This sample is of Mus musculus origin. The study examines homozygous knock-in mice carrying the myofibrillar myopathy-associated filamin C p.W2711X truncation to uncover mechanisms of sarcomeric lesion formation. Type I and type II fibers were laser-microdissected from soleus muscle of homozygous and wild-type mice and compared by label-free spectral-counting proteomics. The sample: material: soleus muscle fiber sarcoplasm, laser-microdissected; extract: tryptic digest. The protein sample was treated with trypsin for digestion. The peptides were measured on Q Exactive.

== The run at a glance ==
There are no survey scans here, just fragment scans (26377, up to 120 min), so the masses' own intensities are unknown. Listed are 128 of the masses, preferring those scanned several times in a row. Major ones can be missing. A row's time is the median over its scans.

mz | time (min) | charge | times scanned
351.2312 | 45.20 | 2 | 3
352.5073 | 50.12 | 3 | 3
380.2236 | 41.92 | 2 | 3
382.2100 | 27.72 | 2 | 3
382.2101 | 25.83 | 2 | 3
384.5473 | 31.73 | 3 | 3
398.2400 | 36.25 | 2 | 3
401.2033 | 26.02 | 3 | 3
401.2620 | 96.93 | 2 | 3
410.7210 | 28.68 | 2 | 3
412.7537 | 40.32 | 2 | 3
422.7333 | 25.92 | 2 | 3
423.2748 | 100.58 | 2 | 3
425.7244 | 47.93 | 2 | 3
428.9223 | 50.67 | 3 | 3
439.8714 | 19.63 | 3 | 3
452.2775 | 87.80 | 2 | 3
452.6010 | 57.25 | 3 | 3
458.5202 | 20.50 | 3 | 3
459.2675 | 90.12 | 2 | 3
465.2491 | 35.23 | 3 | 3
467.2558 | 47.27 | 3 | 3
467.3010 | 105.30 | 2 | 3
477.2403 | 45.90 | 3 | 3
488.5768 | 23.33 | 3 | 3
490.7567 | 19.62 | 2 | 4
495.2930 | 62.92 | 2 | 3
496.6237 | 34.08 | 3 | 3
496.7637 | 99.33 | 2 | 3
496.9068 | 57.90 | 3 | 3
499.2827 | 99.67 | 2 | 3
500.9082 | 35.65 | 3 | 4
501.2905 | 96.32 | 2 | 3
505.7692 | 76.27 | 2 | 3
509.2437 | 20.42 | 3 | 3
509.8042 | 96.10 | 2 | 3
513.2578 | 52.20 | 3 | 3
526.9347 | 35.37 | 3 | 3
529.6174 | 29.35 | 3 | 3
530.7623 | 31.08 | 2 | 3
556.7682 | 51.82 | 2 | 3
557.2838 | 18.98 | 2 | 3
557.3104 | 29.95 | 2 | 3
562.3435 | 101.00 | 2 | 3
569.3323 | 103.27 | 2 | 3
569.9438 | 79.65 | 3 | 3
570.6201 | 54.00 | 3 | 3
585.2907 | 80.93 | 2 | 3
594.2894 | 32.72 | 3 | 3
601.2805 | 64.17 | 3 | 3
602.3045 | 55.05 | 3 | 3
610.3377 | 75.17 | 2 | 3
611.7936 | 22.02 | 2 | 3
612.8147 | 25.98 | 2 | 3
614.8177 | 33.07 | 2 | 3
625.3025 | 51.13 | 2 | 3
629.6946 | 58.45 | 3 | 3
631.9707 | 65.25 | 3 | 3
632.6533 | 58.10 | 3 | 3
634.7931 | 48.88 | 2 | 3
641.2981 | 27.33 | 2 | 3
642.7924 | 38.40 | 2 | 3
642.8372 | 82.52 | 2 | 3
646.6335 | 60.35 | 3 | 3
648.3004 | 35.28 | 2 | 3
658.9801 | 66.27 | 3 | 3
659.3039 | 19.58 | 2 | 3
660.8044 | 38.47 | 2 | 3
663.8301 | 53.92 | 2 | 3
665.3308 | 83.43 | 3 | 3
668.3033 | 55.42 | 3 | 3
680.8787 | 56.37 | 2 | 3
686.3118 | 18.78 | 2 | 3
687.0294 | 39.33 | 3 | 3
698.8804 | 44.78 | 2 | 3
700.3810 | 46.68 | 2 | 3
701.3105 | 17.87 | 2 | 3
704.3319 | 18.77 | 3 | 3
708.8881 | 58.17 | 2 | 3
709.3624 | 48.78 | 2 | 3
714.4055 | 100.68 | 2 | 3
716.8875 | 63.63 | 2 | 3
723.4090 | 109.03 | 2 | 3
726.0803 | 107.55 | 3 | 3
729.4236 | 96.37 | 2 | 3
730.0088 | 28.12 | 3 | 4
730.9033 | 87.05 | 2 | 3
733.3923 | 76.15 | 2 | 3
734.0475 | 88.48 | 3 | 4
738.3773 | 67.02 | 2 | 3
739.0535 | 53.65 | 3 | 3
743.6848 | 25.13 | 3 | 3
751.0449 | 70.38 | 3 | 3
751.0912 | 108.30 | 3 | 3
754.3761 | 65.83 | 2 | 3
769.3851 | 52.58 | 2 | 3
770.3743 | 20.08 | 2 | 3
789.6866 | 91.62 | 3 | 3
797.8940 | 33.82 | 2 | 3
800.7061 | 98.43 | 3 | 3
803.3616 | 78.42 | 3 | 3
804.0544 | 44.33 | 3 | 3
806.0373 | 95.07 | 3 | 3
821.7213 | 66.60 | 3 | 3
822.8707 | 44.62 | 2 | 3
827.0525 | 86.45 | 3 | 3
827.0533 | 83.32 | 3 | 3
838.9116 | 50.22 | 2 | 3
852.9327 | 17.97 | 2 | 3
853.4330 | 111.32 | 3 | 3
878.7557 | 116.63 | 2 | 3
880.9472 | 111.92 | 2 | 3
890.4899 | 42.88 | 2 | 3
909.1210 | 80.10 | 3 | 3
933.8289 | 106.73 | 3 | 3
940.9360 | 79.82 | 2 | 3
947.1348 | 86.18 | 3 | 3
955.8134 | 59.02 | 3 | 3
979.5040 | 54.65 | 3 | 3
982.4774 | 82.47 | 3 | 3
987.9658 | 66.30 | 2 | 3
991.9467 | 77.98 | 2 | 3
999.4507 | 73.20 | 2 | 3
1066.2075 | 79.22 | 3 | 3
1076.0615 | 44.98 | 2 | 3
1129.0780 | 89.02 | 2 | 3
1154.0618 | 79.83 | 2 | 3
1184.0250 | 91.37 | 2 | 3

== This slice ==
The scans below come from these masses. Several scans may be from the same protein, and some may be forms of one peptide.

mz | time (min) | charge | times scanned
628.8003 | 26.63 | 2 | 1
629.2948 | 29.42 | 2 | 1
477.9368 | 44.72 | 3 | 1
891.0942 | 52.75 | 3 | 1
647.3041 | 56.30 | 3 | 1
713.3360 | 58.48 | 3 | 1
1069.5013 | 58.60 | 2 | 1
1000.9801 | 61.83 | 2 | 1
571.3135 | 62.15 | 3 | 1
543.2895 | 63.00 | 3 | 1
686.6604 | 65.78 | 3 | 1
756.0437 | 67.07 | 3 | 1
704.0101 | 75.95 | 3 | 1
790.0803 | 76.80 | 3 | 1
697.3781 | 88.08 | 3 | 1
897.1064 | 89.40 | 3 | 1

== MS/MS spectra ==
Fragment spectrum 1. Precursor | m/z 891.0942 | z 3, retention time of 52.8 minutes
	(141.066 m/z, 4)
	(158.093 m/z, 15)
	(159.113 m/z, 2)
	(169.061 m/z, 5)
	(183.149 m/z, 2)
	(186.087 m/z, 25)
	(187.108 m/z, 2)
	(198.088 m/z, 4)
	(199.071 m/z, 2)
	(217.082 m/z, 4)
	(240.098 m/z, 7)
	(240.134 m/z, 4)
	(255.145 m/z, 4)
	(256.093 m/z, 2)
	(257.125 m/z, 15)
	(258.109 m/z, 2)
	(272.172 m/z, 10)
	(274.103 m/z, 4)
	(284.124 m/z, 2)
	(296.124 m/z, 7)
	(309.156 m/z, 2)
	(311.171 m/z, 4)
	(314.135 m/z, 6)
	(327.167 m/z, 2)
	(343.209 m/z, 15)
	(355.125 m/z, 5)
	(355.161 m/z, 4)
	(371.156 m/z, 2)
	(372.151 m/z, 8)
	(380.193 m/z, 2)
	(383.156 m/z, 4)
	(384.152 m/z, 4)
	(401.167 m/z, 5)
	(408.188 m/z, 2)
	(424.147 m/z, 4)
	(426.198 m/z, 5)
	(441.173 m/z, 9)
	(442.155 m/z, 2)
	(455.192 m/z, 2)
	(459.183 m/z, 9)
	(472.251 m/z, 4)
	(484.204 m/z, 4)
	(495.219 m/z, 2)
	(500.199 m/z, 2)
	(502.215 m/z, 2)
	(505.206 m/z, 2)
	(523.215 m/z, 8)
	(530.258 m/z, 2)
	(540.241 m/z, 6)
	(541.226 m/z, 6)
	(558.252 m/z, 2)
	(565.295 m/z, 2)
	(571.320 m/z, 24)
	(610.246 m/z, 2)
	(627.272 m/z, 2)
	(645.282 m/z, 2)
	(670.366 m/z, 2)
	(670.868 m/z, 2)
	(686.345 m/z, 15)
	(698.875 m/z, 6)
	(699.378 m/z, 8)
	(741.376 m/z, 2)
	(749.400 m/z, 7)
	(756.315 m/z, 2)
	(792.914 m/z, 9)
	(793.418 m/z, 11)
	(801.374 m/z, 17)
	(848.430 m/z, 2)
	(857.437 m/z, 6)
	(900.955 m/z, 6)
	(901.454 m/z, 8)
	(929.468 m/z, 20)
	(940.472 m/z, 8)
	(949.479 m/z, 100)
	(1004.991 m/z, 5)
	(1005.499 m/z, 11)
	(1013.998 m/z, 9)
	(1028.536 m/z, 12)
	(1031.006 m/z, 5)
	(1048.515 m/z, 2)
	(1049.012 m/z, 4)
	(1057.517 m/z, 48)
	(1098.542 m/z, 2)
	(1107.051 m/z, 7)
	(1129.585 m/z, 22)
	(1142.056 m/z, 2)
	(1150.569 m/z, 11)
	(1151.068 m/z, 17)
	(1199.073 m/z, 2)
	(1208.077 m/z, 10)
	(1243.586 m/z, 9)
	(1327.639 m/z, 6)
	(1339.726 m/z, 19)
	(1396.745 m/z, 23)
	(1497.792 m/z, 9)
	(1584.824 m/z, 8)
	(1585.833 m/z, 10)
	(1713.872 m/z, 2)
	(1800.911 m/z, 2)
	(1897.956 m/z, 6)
Possible sequences:
- NAADSVSEPSESTGPITVKDDVEAPR [0.99]
Source protein: Titin (Ttn, A2ASS6)
Matched peaks: 272.172 [y2], 343.209 [y3], 472.251 [y4], 571.320 [y5], 686.345 [y6], 801.374 [y7], 929.468 [y8], 1028.536 [y9], 1129.585 [y10], 565.295 [y10²⁺], 1339.726 [y12], 670.366 [y12²⁺], 1396.745 [y13], 698.875 [y13²⁺], 1497.792 [y14], 749.400 [y14²⁺], 1584.824 [y15], 792.914 [y15²⁺], 1713.872 [y16], 857.437 [y16²⁺], 1800.911 [y17], 900.955 [y17²⁺], 1897.956 [y18], 949.479 [y18²⁺], 1013.998 [y19²⁺], 1057.517 [y20²⁺], 1107.051 [y21²⁺], 1150.569 [y22²⁺], 1208.077 [y23²⁺], 186.087 [b2], 257.125 [b3], 372.151 [b4], 459.183 [b5], 558.252 [b6], 645.282 [b7], 255.145 [y2-NH3], 848.430 [y16-H2O²⁺], 940.472 [y18-H2O²⁺], 1004.991 [y19-H2O²⁺], 1048.515 [y20-H2O²⁺], 1049.012 [y20-NH3²⁺], 1098.542 [y21-NH3²⁺], 1142.056 [y22-NH3²⁺], 1199.073 [y23-H2O²⁺], 169.061 [b2-NH3], 240.098 [b3-NH3], 355.125 [b4-NH3], 441.173 [b5-H2O], 442.155 [b5-NH3], 540.241 [b6-H2O], 541.226 [b6-NH3], 627.272 [b7-H2O], 756.315 [b8-H2O], 158.093 [a2], 530.258 [a6], 159.113 [int(SV-CO)], 187.108 [int(SV)], 199.071 [int(SE-H2O)], 217.082 [int(SE)], 256.093 [int(ADS-H2O)], 258.109 [int(AAD)], 274.103 [int(ADS)], 296.124 [int(SEP-H2O)], 314.135 [int(SEP)], 401.167 [int(SEPS)], 502.215 [int(PSEST)], 670.868 [y12²⁺ M+1], 699.378 [y13²⁺ M+1], 793.418 [y15²⁺ M+1], 901.454 [y17²⁺ M+1], 1005.499 [y19-H2O²⁺ M+1], 1151.068 [y22²⁺ M+1], 1585.833 [y15 M+1]

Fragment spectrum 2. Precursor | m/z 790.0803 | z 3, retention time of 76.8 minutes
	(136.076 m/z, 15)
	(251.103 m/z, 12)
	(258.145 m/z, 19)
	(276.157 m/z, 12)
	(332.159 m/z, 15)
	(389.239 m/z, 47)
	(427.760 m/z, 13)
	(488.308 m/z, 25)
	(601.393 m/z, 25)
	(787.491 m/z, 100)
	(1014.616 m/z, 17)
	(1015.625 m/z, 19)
Possible sequences:
- YSVTATNSAGTATENLSVIVLEK [0.90]
Source protein: Titin (Ttn, A2ASS6)
Matched peaks: 276.157 [y2], 389.239 [y3], 488.308 [y4], 601.393 [y5], 787.491 [y7], 1014.616 [y9], 251.103 [b2], 258.145 [y2-H2O], 332.159 [b3-H2O], 136.076 [Imm-Y], 1015.625 [y9 M+1]

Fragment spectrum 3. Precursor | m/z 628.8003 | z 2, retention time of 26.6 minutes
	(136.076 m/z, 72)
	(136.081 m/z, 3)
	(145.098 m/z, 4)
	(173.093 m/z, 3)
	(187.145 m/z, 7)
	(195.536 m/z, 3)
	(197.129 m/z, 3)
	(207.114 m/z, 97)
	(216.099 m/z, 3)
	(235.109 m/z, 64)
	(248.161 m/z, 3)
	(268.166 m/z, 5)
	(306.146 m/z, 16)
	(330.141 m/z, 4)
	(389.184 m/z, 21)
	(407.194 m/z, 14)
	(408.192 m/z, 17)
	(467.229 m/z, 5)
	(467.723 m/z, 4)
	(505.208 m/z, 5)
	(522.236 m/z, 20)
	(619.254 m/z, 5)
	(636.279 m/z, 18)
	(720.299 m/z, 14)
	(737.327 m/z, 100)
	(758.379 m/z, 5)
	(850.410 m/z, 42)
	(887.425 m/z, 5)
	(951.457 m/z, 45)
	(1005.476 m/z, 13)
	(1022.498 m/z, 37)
Possible sequences:
- AYATITNNC[Carbamidomethyl]TK [0.99]
Source protein: Titin (Ttn, A2ASS6)
Matched peaks: 248.161 [y2], 408.192 [y3], 522.236 [y4], 636.279 [y5], 737.327 [y6], 850.410 [y7], 951.457 [y8], 1022.498 [y9], 235.109 [b2], 306.146 [b3], 407.194 [b4], 505.208 [y4-NH3], 619.254 [y5-NH3], 720.299 [y6-NH3], 467.229 [y8-H2O²⁺], 467.723 [y8-NH3²⁺], 1005.476 [y9-NH3], 389.184 [b4-H2O], 207.114 [a2], 145.098 [int(AT-CO)], 173.093 [int(AT)], 216.099 [int(TN)], 330.141 [int(TNN)], 136.076 [Imm-Y]

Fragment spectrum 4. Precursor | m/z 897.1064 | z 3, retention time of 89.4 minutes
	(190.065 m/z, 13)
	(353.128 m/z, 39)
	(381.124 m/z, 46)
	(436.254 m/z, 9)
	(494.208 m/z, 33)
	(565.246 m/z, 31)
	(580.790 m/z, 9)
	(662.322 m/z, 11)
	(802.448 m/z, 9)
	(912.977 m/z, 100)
Possible sequences:
- [Carbamidomethyl]-C[Carbamidomethyl]YLAWNPPLQDGGASISHYIIEK [0.40]
Source protein: Titin (Ttn, A2ASS6), if the peptide is right
Matched peaks: 802.448 [y6], 912.977 [y17²⁺], 381.124 [b2], 494.208 [b3], 565.246 [b4], 190.065 [a1], 353.128 [a2], 436.254 [int(PPLQ)]

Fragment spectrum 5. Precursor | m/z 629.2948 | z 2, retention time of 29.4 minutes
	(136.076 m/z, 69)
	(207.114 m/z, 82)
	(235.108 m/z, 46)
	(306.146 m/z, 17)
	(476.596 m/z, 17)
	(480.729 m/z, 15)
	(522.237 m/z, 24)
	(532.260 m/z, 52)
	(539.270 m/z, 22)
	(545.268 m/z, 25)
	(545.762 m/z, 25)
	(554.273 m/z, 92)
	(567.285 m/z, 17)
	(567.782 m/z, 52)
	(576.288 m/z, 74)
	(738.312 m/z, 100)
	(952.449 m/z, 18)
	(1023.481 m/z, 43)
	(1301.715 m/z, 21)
Compared with scan 3, this peptide measures about 0.99 Da heavier. Recurring here: that scan's b2, b3 and y4. Moved by the same mass: that scan's y6 to 738.312, y8 to 952.449, y9 to 1023.481.
Possible sequences:
- AYATITN[Deamidated]NC[Carbamidomethyl]TK [0.70]
Source protein: Titin (Ttn, A2ASS6), if the peptide is right
Matched peaks: 522.237 [y4], 738.312 [y6], 952.449 [y8], 1023.481 [y9], 235.108 [b2], 306.146 [b3], 207.114 [a2], 136.076 [Imm-Y]

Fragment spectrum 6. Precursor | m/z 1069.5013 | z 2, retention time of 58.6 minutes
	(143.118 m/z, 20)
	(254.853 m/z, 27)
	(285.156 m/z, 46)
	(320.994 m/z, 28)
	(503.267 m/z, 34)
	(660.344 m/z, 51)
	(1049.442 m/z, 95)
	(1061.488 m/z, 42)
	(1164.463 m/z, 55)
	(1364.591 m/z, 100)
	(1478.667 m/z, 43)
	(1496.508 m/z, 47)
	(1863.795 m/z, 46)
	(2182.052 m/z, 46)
Possible sequences:
- GINFTQLSIDNC[Carbamidomethyl]DRNDAGK [0.90]
Source protein: Titin (Ttn, A2ASS6)
Matched peaks: 660.344 [y6], 1049.442 [y9], 1164.463 [y10], 1364.591 [y12], 285.156 [b3], 1478.667 [b13], 143.118 [a2]

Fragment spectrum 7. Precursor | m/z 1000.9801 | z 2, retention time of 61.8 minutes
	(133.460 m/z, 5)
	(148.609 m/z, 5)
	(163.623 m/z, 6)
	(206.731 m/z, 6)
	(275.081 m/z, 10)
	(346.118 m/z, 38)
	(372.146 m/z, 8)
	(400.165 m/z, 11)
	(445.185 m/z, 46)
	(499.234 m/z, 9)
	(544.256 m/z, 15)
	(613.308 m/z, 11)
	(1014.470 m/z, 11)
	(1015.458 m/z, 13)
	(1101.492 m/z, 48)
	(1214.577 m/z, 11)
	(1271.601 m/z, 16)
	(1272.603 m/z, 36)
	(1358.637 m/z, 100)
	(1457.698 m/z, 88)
Possible sequences:
- VC[Carbamidomethyl]NAVVSGLSSGQEYQFR [0.90]
Source protein: Titin (Ttn, A2ASS6)
Matched peaks: 613.308 [y4], 1014.470 [y8], 1101.492 [y9], 1214.577 [y10], 1271.601 [y11], 1358.637 [y12], 1457.698 [y13], 445.185 [b4], 544.256 [b5], 275.081 [int(C[Carbamidomethyl]N)], 346.118 [int(C[Carbamidomethyl]NA)]

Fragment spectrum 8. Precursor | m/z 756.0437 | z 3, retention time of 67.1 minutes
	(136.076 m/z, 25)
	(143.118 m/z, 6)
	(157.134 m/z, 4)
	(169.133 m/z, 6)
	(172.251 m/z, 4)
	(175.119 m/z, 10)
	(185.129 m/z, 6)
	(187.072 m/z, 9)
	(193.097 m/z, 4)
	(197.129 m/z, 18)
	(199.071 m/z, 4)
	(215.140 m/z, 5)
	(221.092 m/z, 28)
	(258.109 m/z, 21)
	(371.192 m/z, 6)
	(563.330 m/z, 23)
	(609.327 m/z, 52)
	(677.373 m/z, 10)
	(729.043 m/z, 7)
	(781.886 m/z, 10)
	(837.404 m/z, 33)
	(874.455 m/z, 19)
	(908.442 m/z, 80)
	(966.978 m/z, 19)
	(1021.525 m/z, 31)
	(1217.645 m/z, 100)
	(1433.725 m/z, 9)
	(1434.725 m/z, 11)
Possible sequences:
- YGIGEALESEPVIAC[Carbamidomethyl]NPYKR [0.99]
Source protein: Titin (Ttn, A2ASS6)
Matched peaks: 175.119 [y1], 563.330 [y4], 677.373 [y5], 837.404 [y6], 908.442 [y7], 1021.525 [y8], 1217.645 [y10], 609.327 [y10²⁺], 1433.725 [y12], 781.886 [y13²⁺], 966.978 [y17²⁺], 221.092 [b2], 193.097 [a2], 157.134 [int(AL-CO)], 169.133 [int(PV-CO)], 185.129 [int(AL)], 187.072 [int(GE)], 197.129 [int(PV)], 258.109 [int(GEA)], 371.192 [int(IGEA)], 136.076 [Imm-Y], 1434.725 [y12 M+1]

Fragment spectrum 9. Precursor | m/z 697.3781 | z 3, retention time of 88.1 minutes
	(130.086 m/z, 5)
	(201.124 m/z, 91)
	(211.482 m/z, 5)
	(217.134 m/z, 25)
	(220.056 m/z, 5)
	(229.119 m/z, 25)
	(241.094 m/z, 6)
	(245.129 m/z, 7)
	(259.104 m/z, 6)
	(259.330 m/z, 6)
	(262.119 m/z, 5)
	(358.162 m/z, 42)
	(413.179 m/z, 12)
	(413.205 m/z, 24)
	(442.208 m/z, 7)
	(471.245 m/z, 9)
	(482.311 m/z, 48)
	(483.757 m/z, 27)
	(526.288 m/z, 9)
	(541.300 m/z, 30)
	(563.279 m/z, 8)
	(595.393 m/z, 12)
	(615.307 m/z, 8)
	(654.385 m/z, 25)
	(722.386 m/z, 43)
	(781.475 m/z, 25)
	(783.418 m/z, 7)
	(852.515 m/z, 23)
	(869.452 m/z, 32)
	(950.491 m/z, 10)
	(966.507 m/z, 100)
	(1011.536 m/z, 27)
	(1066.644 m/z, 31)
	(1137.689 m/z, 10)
Possible sequences:
- DIEIKPSVELPFNTFNVK [0.90]
Source protein: Titin (Ttn, A2ASS6)
Matched peaks: 722.386 [y6], 869.452 [y7], 966.507 [y8], 483.757 [y8²⁺], 229.119 [b2], 358.162 [b3], 471.245 [b4], 1011.536 [b9], 130.086 [y1-NH3], 201.124 [a2], 217.134 [int(PF-CO)], 245.129 [int(PF)], 262.119 [int(FN)], 413.205 [int(PSVE)], 526.288 [int(PSVEL)]

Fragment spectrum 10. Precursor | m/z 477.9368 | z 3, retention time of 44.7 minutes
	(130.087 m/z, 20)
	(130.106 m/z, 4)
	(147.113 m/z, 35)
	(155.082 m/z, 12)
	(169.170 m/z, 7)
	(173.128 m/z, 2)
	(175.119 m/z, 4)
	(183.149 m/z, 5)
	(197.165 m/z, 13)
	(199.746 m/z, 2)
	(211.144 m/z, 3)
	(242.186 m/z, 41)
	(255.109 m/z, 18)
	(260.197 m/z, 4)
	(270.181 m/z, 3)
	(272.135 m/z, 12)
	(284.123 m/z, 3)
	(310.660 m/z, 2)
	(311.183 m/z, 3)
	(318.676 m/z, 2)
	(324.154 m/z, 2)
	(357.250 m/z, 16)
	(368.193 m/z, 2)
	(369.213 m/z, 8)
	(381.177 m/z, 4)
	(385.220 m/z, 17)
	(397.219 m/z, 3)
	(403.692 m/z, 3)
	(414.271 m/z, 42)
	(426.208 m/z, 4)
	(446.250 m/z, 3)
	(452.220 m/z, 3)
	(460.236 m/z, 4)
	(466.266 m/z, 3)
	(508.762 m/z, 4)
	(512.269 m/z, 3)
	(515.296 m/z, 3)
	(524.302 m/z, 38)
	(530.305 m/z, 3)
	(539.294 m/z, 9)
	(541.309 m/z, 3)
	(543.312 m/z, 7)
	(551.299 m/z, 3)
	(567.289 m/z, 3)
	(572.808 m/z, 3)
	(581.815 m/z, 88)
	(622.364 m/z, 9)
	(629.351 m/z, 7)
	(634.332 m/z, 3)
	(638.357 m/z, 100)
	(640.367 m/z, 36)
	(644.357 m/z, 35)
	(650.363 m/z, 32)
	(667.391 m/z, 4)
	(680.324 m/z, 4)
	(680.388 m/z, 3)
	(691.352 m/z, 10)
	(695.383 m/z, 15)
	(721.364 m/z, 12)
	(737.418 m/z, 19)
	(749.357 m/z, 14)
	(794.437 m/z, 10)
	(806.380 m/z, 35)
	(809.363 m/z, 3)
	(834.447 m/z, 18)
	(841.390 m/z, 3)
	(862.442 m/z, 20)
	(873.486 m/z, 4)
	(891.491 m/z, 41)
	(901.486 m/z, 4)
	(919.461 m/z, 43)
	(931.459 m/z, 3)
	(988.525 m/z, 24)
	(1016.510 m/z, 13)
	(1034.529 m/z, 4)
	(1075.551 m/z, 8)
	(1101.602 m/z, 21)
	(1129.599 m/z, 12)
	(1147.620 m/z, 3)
Possible sequences:
- [Carbamidomethyl]-VLDRPGPPEGPLK [0.70]
Source protein: Titin (Ttn, A2ASS6), if the peptide is right
Matched peaks: 147.113 [y1], 260.197 [y2], 357.250 [y3], 414.271 [y4], 543.312 [y5], 640.367 [y6], 737.418 [y7], 369.213 [y7²⁺], 794.437 [y8], 891.491 [y9], 446.250 [y9²⁺], 524.302 [y10²⁺], 581.815 [y11²⁺], 270.181 [b2], 541.309 [b4], 638.357 [b5], 695.383 [b6], 1075.551 [b10], 130.087 [y1-NH3], 873.486 [y9-H2O], 515.296 [y10-H2O²⁺], 572.808 [y11-H2O²⁺], 629.351 [y12-H2O²⁺], 242.186 [a2], 667.391 [a6], 155.082 [int(PG)], 183.149 [int(PL-CO)], 211.144 [int(PL)], 272.135 [int(DR)], 284.123 [int(PEG)], 311.183 [int(RPG)], 324.154 [int(PPE)], 381.177 [int(GPPE)], 385.220 [int(LDR)], 426.208 [int(DRPG)]

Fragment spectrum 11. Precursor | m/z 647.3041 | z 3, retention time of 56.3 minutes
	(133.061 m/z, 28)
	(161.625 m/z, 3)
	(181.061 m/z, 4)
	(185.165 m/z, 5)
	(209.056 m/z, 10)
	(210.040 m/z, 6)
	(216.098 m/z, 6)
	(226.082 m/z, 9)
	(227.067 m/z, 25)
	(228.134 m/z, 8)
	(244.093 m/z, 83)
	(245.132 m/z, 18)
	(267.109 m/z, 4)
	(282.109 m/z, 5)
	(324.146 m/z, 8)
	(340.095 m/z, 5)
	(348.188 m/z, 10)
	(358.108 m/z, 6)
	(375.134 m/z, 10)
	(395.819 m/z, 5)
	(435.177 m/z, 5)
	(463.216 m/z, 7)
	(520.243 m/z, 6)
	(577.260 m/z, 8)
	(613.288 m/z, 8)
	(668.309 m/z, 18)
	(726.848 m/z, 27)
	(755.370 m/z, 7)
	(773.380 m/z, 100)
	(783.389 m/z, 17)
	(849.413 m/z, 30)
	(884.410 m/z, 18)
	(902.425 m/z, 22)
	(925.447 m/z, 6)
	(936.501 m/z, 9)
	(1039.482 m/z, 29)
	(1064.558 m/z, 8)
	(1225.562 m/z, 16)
Possible sequences:
- DQMLVQWHEPVNDGGSK [0.99]
Source protein: Titin (Ttn, A2ASS6)
Matched peaks: 348.188 [y4], 463.216 [y5], 577.260 [y6], 773.380 [y8], 902.425 [y9], 1039.482 [y10], 520.243 [y10²⁺], 1225.562 [y11], 613.288 [y11²⁺], 726.848 [y13²⁺], 783.389 [y14²⁺], 244.093 [b2], 375.134 [b3], 755.370 [y8-H2O], 668.309 [y12-H2O²⁺], 226.082 [b2-H2O], 227.067 [b2-NH3], 358.108 [b3-NH3], 216.098 [a2], 228.134 [int(VQ)], 245.132 [int(ML)], 267.109 [int(HE)], 324.146 [int(WH)]

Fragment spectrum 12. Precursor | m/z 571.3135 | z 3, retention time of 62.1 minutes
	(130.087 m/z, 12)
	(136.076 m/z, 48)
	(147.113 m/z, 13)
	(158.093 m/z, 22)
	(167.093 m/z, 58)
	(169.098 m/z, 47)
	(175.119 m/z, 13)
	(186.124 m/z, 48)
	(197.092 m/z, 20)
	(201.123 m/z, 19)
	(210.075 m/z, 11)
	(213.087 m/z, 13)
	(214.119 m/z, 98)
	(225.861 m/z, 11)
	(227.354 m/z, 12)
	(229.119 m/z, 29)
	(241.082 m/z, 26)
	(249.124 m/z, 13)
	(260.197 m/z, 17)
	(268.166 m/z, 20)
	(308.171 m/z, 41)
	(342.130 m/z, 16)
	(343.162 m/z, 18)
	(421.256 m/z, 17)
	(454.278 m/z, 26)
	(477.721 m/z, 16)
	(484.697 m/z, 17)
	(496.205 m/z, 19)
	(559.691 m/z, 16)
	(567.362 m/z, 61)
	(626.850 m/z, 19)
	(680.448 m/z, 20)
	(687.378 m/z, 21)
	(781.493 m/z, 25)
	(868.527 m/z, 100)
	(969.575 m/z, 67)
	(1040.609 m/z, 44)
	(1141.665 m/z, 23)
Possible sequences:
- VNVEETATSTILH[Carbamidomethyl]IK [0.90]
Source protein: Titin (Ttn, A2ASS6)
Matched peaks: 147.113 [y1], 260.197 [y2], 454.278 [y3], 567.362 [y4], 680.448 [y5], 781.493 [y6], 868.527 [y7], 969.575 [y8], 1040.609 [y9], 1141.665 [y10], 214.119 [b2], 130.087 [y1-NH3], 626.850 [y11-H2O²⁺], 197.092 [b2-NH3], 186.124 [a2], 201.123 [int(VE-CO)], 229.119 [int(VE)], 308.171 [int(LH[Carbamidomethyl])], 343.162 [int(NVE)], 421.256 [int(ILH[Carbamidomethyl])]

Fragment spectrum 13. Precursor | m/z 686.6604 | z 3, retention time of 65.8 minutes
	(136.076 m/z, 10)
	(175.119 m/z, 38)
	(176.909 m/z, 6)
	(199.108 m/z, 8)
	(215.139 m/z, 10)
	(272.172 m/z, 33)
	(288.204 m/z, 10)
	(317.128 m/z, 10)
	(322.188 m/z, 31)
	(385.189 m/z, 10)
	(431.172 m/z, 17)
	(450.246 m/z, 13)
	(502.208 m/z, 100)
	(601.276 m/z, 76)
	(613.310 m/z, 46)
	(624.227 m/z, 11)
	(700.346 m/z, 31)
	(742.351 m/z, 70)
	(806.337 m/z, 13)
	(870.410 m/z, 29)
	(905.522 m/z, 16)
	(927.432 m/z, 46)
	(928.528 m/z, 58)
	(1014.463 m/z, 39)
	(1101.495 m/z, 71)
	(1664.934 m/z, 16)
Relative to scan 7, this peptide measures about 57.01 Da heavier. The peaks in common include that scan's y4, y8 and y9. Shifted by that mass: that scan's b4 to 502.208, b5 to 601.276.
Possible sequences:
- [Carbamidomethyl]-VC[Carbamidomethyl]NAVVSGLSSGQEYQFR [0.90]
Source protein: Titin (Ttn, A2ASS6)
Matched peaks: 175.119 [y1], 322.188 [y2], 450.246 [y3], 613.310 [y4], 742.351 [y5], 870.410 [y6], 927.432 [y7], 1014.463 [y8], 1101.495 [y9], 317.128 [b2], 431.172 [b3], 502.208 [b4], 601.276 [b5], 700.346 [b6], 136.076 [Imm-Y]

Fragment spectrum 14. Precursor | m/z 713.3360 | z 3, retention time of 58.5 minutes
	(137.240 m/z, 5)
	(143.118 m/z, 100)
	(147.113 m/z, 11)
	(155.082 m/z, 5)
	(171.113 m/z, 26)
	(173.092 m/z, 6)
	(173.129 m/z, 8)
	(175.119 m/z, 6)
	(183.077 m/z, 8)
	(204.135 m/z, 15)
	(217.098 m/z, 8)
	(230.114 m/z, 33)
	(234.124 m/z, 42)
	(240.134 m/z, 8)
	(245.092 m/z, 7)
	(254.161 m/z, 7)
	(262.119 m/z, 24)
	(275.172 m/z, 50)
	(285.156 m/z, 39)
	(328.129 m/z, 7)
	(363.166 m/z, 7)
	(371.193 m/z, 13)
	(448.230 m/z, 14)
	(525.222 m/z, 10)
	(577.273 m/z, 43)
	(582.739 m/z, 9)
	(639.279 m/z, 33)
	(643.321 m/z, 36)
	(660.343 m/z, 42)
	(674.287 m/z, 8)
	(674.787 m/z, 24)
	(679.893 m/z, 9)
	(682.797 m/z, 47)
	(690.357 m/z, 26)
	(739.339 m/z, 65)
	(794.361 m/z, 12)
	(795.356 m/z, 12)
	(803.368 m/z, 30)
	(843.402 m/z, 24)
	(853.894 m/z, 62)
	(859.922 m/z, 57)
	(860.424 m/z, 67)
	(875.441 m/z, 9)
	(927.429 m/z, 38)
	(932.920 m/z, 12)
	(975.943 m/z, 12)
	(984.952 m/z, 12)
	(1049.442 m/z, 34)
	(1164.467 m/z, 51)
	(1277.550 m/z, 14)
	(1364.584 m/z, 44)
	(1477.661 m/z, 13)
The same neutral mass as scan 6, at another charge and at about the same time. Shared peaks include that scan's b3, y6, y9, y10 and y12.
Possible sequences:
- GINFTQLSIDNC[Carbamidomethyl]DRNDAGK [0.99]
Source protein: Titin (Ttn, A2ASS6)
Matched peaks: 147.113 [y1], 204.135 [y2], 275.172 [y3], 660.343 [y6], 1049.442 [y9], 525.222 [y9²⁺], 1164.467 [y10], 582.739 [y10²⁺], 1277.550 [y11], 639.279 [y11²⁺], 1364.584 [y12], 682.797 [y12²⁺], 1477.661 [y13], 739.339 [y13²⁺], 803.368 [y14²⁺], 853.894 [y15²⁺], 927.429 [y16²⁺], 171.113 [b2], 285.156 [b3], 674.287 [y12-NH3²⁺], 794.361 [y14-H2O²⁺], 975.943 [y17-NH3²⁺], 643.321 [b6-H2O], 143.118 [a2], 230.114 [int(TQ)], 234.124 [int(NF-CO)], 262.119 [int(NF)], 363.166 [int(NFT)]

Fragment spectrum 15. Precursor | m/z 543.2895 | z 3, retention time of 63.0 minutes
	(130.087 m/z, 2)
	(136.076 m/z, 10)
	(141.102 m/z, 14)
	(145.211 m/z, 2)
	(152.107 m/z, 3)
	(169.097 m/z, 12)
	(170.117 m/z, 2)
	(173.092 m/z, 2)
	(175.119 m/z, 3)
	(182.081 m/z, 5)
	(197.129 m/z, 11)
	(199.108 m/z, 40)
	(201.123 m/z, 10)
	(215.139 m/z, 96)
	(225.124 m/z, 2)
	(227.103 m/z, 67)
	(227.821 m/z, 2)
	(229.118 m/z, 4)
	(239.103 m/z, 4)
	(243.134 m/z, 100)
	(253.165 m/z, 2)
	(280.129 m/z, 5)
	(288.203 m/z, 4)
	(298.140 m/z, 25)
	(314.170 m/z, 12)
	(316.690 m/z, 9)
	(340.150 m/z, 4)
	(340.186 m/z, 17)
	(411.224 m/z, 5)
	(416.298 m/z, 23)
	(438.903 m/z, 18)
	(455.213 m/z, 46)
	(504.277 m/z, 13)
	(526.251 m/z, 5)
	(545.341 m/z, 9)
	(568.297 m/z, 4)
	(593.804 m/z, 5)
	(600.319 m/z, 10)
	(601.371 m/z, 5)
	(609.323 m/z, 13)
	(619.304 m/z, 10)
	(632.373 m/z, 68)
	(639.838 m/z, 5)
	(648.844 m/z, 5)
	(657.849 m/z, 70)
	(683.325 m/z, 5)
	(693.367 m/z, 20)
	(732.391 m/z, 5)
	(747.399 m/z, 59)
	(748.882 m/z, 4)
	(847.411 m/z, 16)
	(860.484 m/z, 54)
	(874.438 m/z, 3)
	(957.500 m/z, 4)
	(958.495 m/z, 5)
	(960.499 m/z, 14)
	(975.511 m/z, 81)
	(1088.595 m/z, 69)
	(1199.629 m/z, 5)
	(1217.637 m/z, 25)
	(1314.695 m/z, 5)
Possible sequences:
- LEAPELDLDSELRK [0.99]
Source protein: Titin (Ttn, A2ASS6)
Matched peaks: 416.298 [y3], 545.341 [y4], 632.373 [y5], 316.690 [y5²⁺], 747.399 [y6], 860.484 [y7], 975.511 [y8], 1088.595 [y9], 1217.637 [y10], 609.323 [y10²⁺], 1314.695 [y11], 657.849 [y11²⁺], 438.903 [y11³⁺], 693.367 [y12²⁺], 243.134 [b2], 314.170 [b3], 411.224 [b4], 130.087 [y1-NH3], 957.500 [y8-H2O], 1199.629 [y10-H2O], 600.319 [y10-H2O²⁺], 648.844 [y11-H2O²⁺], 748.882 [y13-H2O²⁺], 225.124 [b2-H2O], 215.139 [a2], 141.102 [int(AP-CO)], 169.097 [int(AP)], 199.108 [int(PE-CO)], 201.123 [int(LD-CO)], 227.103 [int(PE)], 229.118 [int(LD)], 280.129 [int(EAP-H2O)], 298.140 [int(EAP)], 340.186 [int(PEL)], 455.213 [int(PELD)], 568.297 [int(PELDL)], 683.325 [int(PELDLD)], 958.495 [y8-H2O M+1]

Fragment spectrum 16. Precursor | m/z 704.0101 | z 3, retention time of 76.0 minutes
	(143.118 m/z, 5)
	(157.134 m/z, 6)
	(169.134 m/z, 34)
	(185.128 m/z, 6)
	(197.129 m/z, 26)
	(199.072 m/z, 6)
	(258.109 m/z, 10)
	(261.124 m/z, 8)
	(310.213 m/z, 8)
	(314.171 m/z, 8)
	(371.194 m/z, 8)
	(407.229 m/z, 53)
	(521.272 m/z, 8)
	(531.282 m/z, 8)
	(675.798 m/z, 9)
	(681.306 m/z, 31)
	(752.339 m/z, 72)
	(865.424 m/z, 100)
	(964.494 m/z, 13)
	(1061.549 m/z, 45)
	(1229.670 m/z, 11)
Against scan 8, this peptide measures about 156.10 Da lighter. Moved by the same mass: scan 8's y4 to 407.229 (y3 here), y5 to 521.272 (y4 here), y6 to 681.306 (y5 here), y7 to 752.339 (y6 here), y8 to 865.424 (y7 here).
Possible sequences:
- YGIGEALESEPVIAC[Carbamidomethyl]NPYK [0.90]
Source protein: Titin (Ttn, A2ASS6)
Matched peaks: 407.229 [y3], 521.272 [y4], 681.306 [y5], 752.339 [y6], 865.424 [y7], 964.494 [y8], 1061.549 [y9], 531.282 [y9²⁺], 157.134 [int(AL-CO)], 169.134 [int(PV-CO)], 185.128 [int(AL)], 197.129 [int(PV)], 258.109 [int(GEA)], 261.124 [int(PY)], 310.213 [int(PVI)], 314.171 [int(EAL)], 371.194 [int(IGEA)]

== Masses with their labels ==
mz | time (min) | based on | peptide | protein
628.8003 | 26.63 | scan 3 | AYATITNNC[Carbamidomethyl]TK | Ttn
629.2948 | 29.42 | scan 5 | AYATITN[Deamidated]NC[Carbamidomethyl]TK (uncertain) | Ttn, if the peptide is right
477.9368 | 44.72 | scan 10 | [Carbamidomethyl]-VLDRPGPPEGPLK (uncertain) | Ttn, if the peptide is right
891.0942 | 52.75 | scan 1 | NAADSVSEPSESTGPITVKDDVEAPR | Ttn
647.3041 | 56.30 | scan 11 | DQMLVQWHEPVNDGGSK | Ttn
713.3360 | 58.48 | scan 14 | GINFTQLSIDNC[Carbamidomethyl]DRNDAGK | Ttn
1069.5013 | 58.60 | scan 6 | GINFTQLSIDNC[Carbamidomethyl]DRNDAGK | Ttn
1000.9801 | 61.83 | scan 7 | VC[Carbamidomethyl]NAVVSGLSSGQEYQFR | Ttn
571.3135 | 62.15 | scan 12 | VNVEETATSTILH[Carbamidomethyl]IK | Ttn
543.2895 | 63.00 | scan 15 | LEAPELDLDSELRK | Ttn
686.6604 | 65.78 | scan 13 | [Carbamidomethyl]-VC[Carbamidomethyl]NAVVSGLSSGQEYQFR | Ttn
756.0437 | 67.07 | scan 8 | YGIGEALESEPVIAC[Carbamidomethyl]NPYKR | Ttn
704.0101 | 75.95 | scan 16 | YGIGEALESEPVIAC[Carbamidomethyl]NPYK | Ttn
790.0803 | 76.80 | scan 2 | YSVTATNSAGTATENLSVIVLEK | Ttn
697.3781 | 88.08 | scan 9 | DIEIKPSVELPFNTFNVK | Ttn
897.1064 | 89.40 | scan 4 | [Carbamidomethyl]-C[Carbamidomethyl]YLAWNPPLQDGGASISHYIIEK (only a guess) | Ttn, if the peptide is right

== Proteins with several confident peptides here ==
- Scans 1, 2, 3, 6, 7, 8, 9, 11, 12, 13, 14, 15 and 16: 11 peptides of Titin (Ttn, A2ASS6). These scans cover residues 25808-25821, 25863-25881, 26056-26073, 26147-26161, 26171-26193, 26308-26324, 26671-26690, 27033-27043, 27179-27196 and 27552-27577 of its 35213 residues. Scans 4, 5 and 10 may belong here too.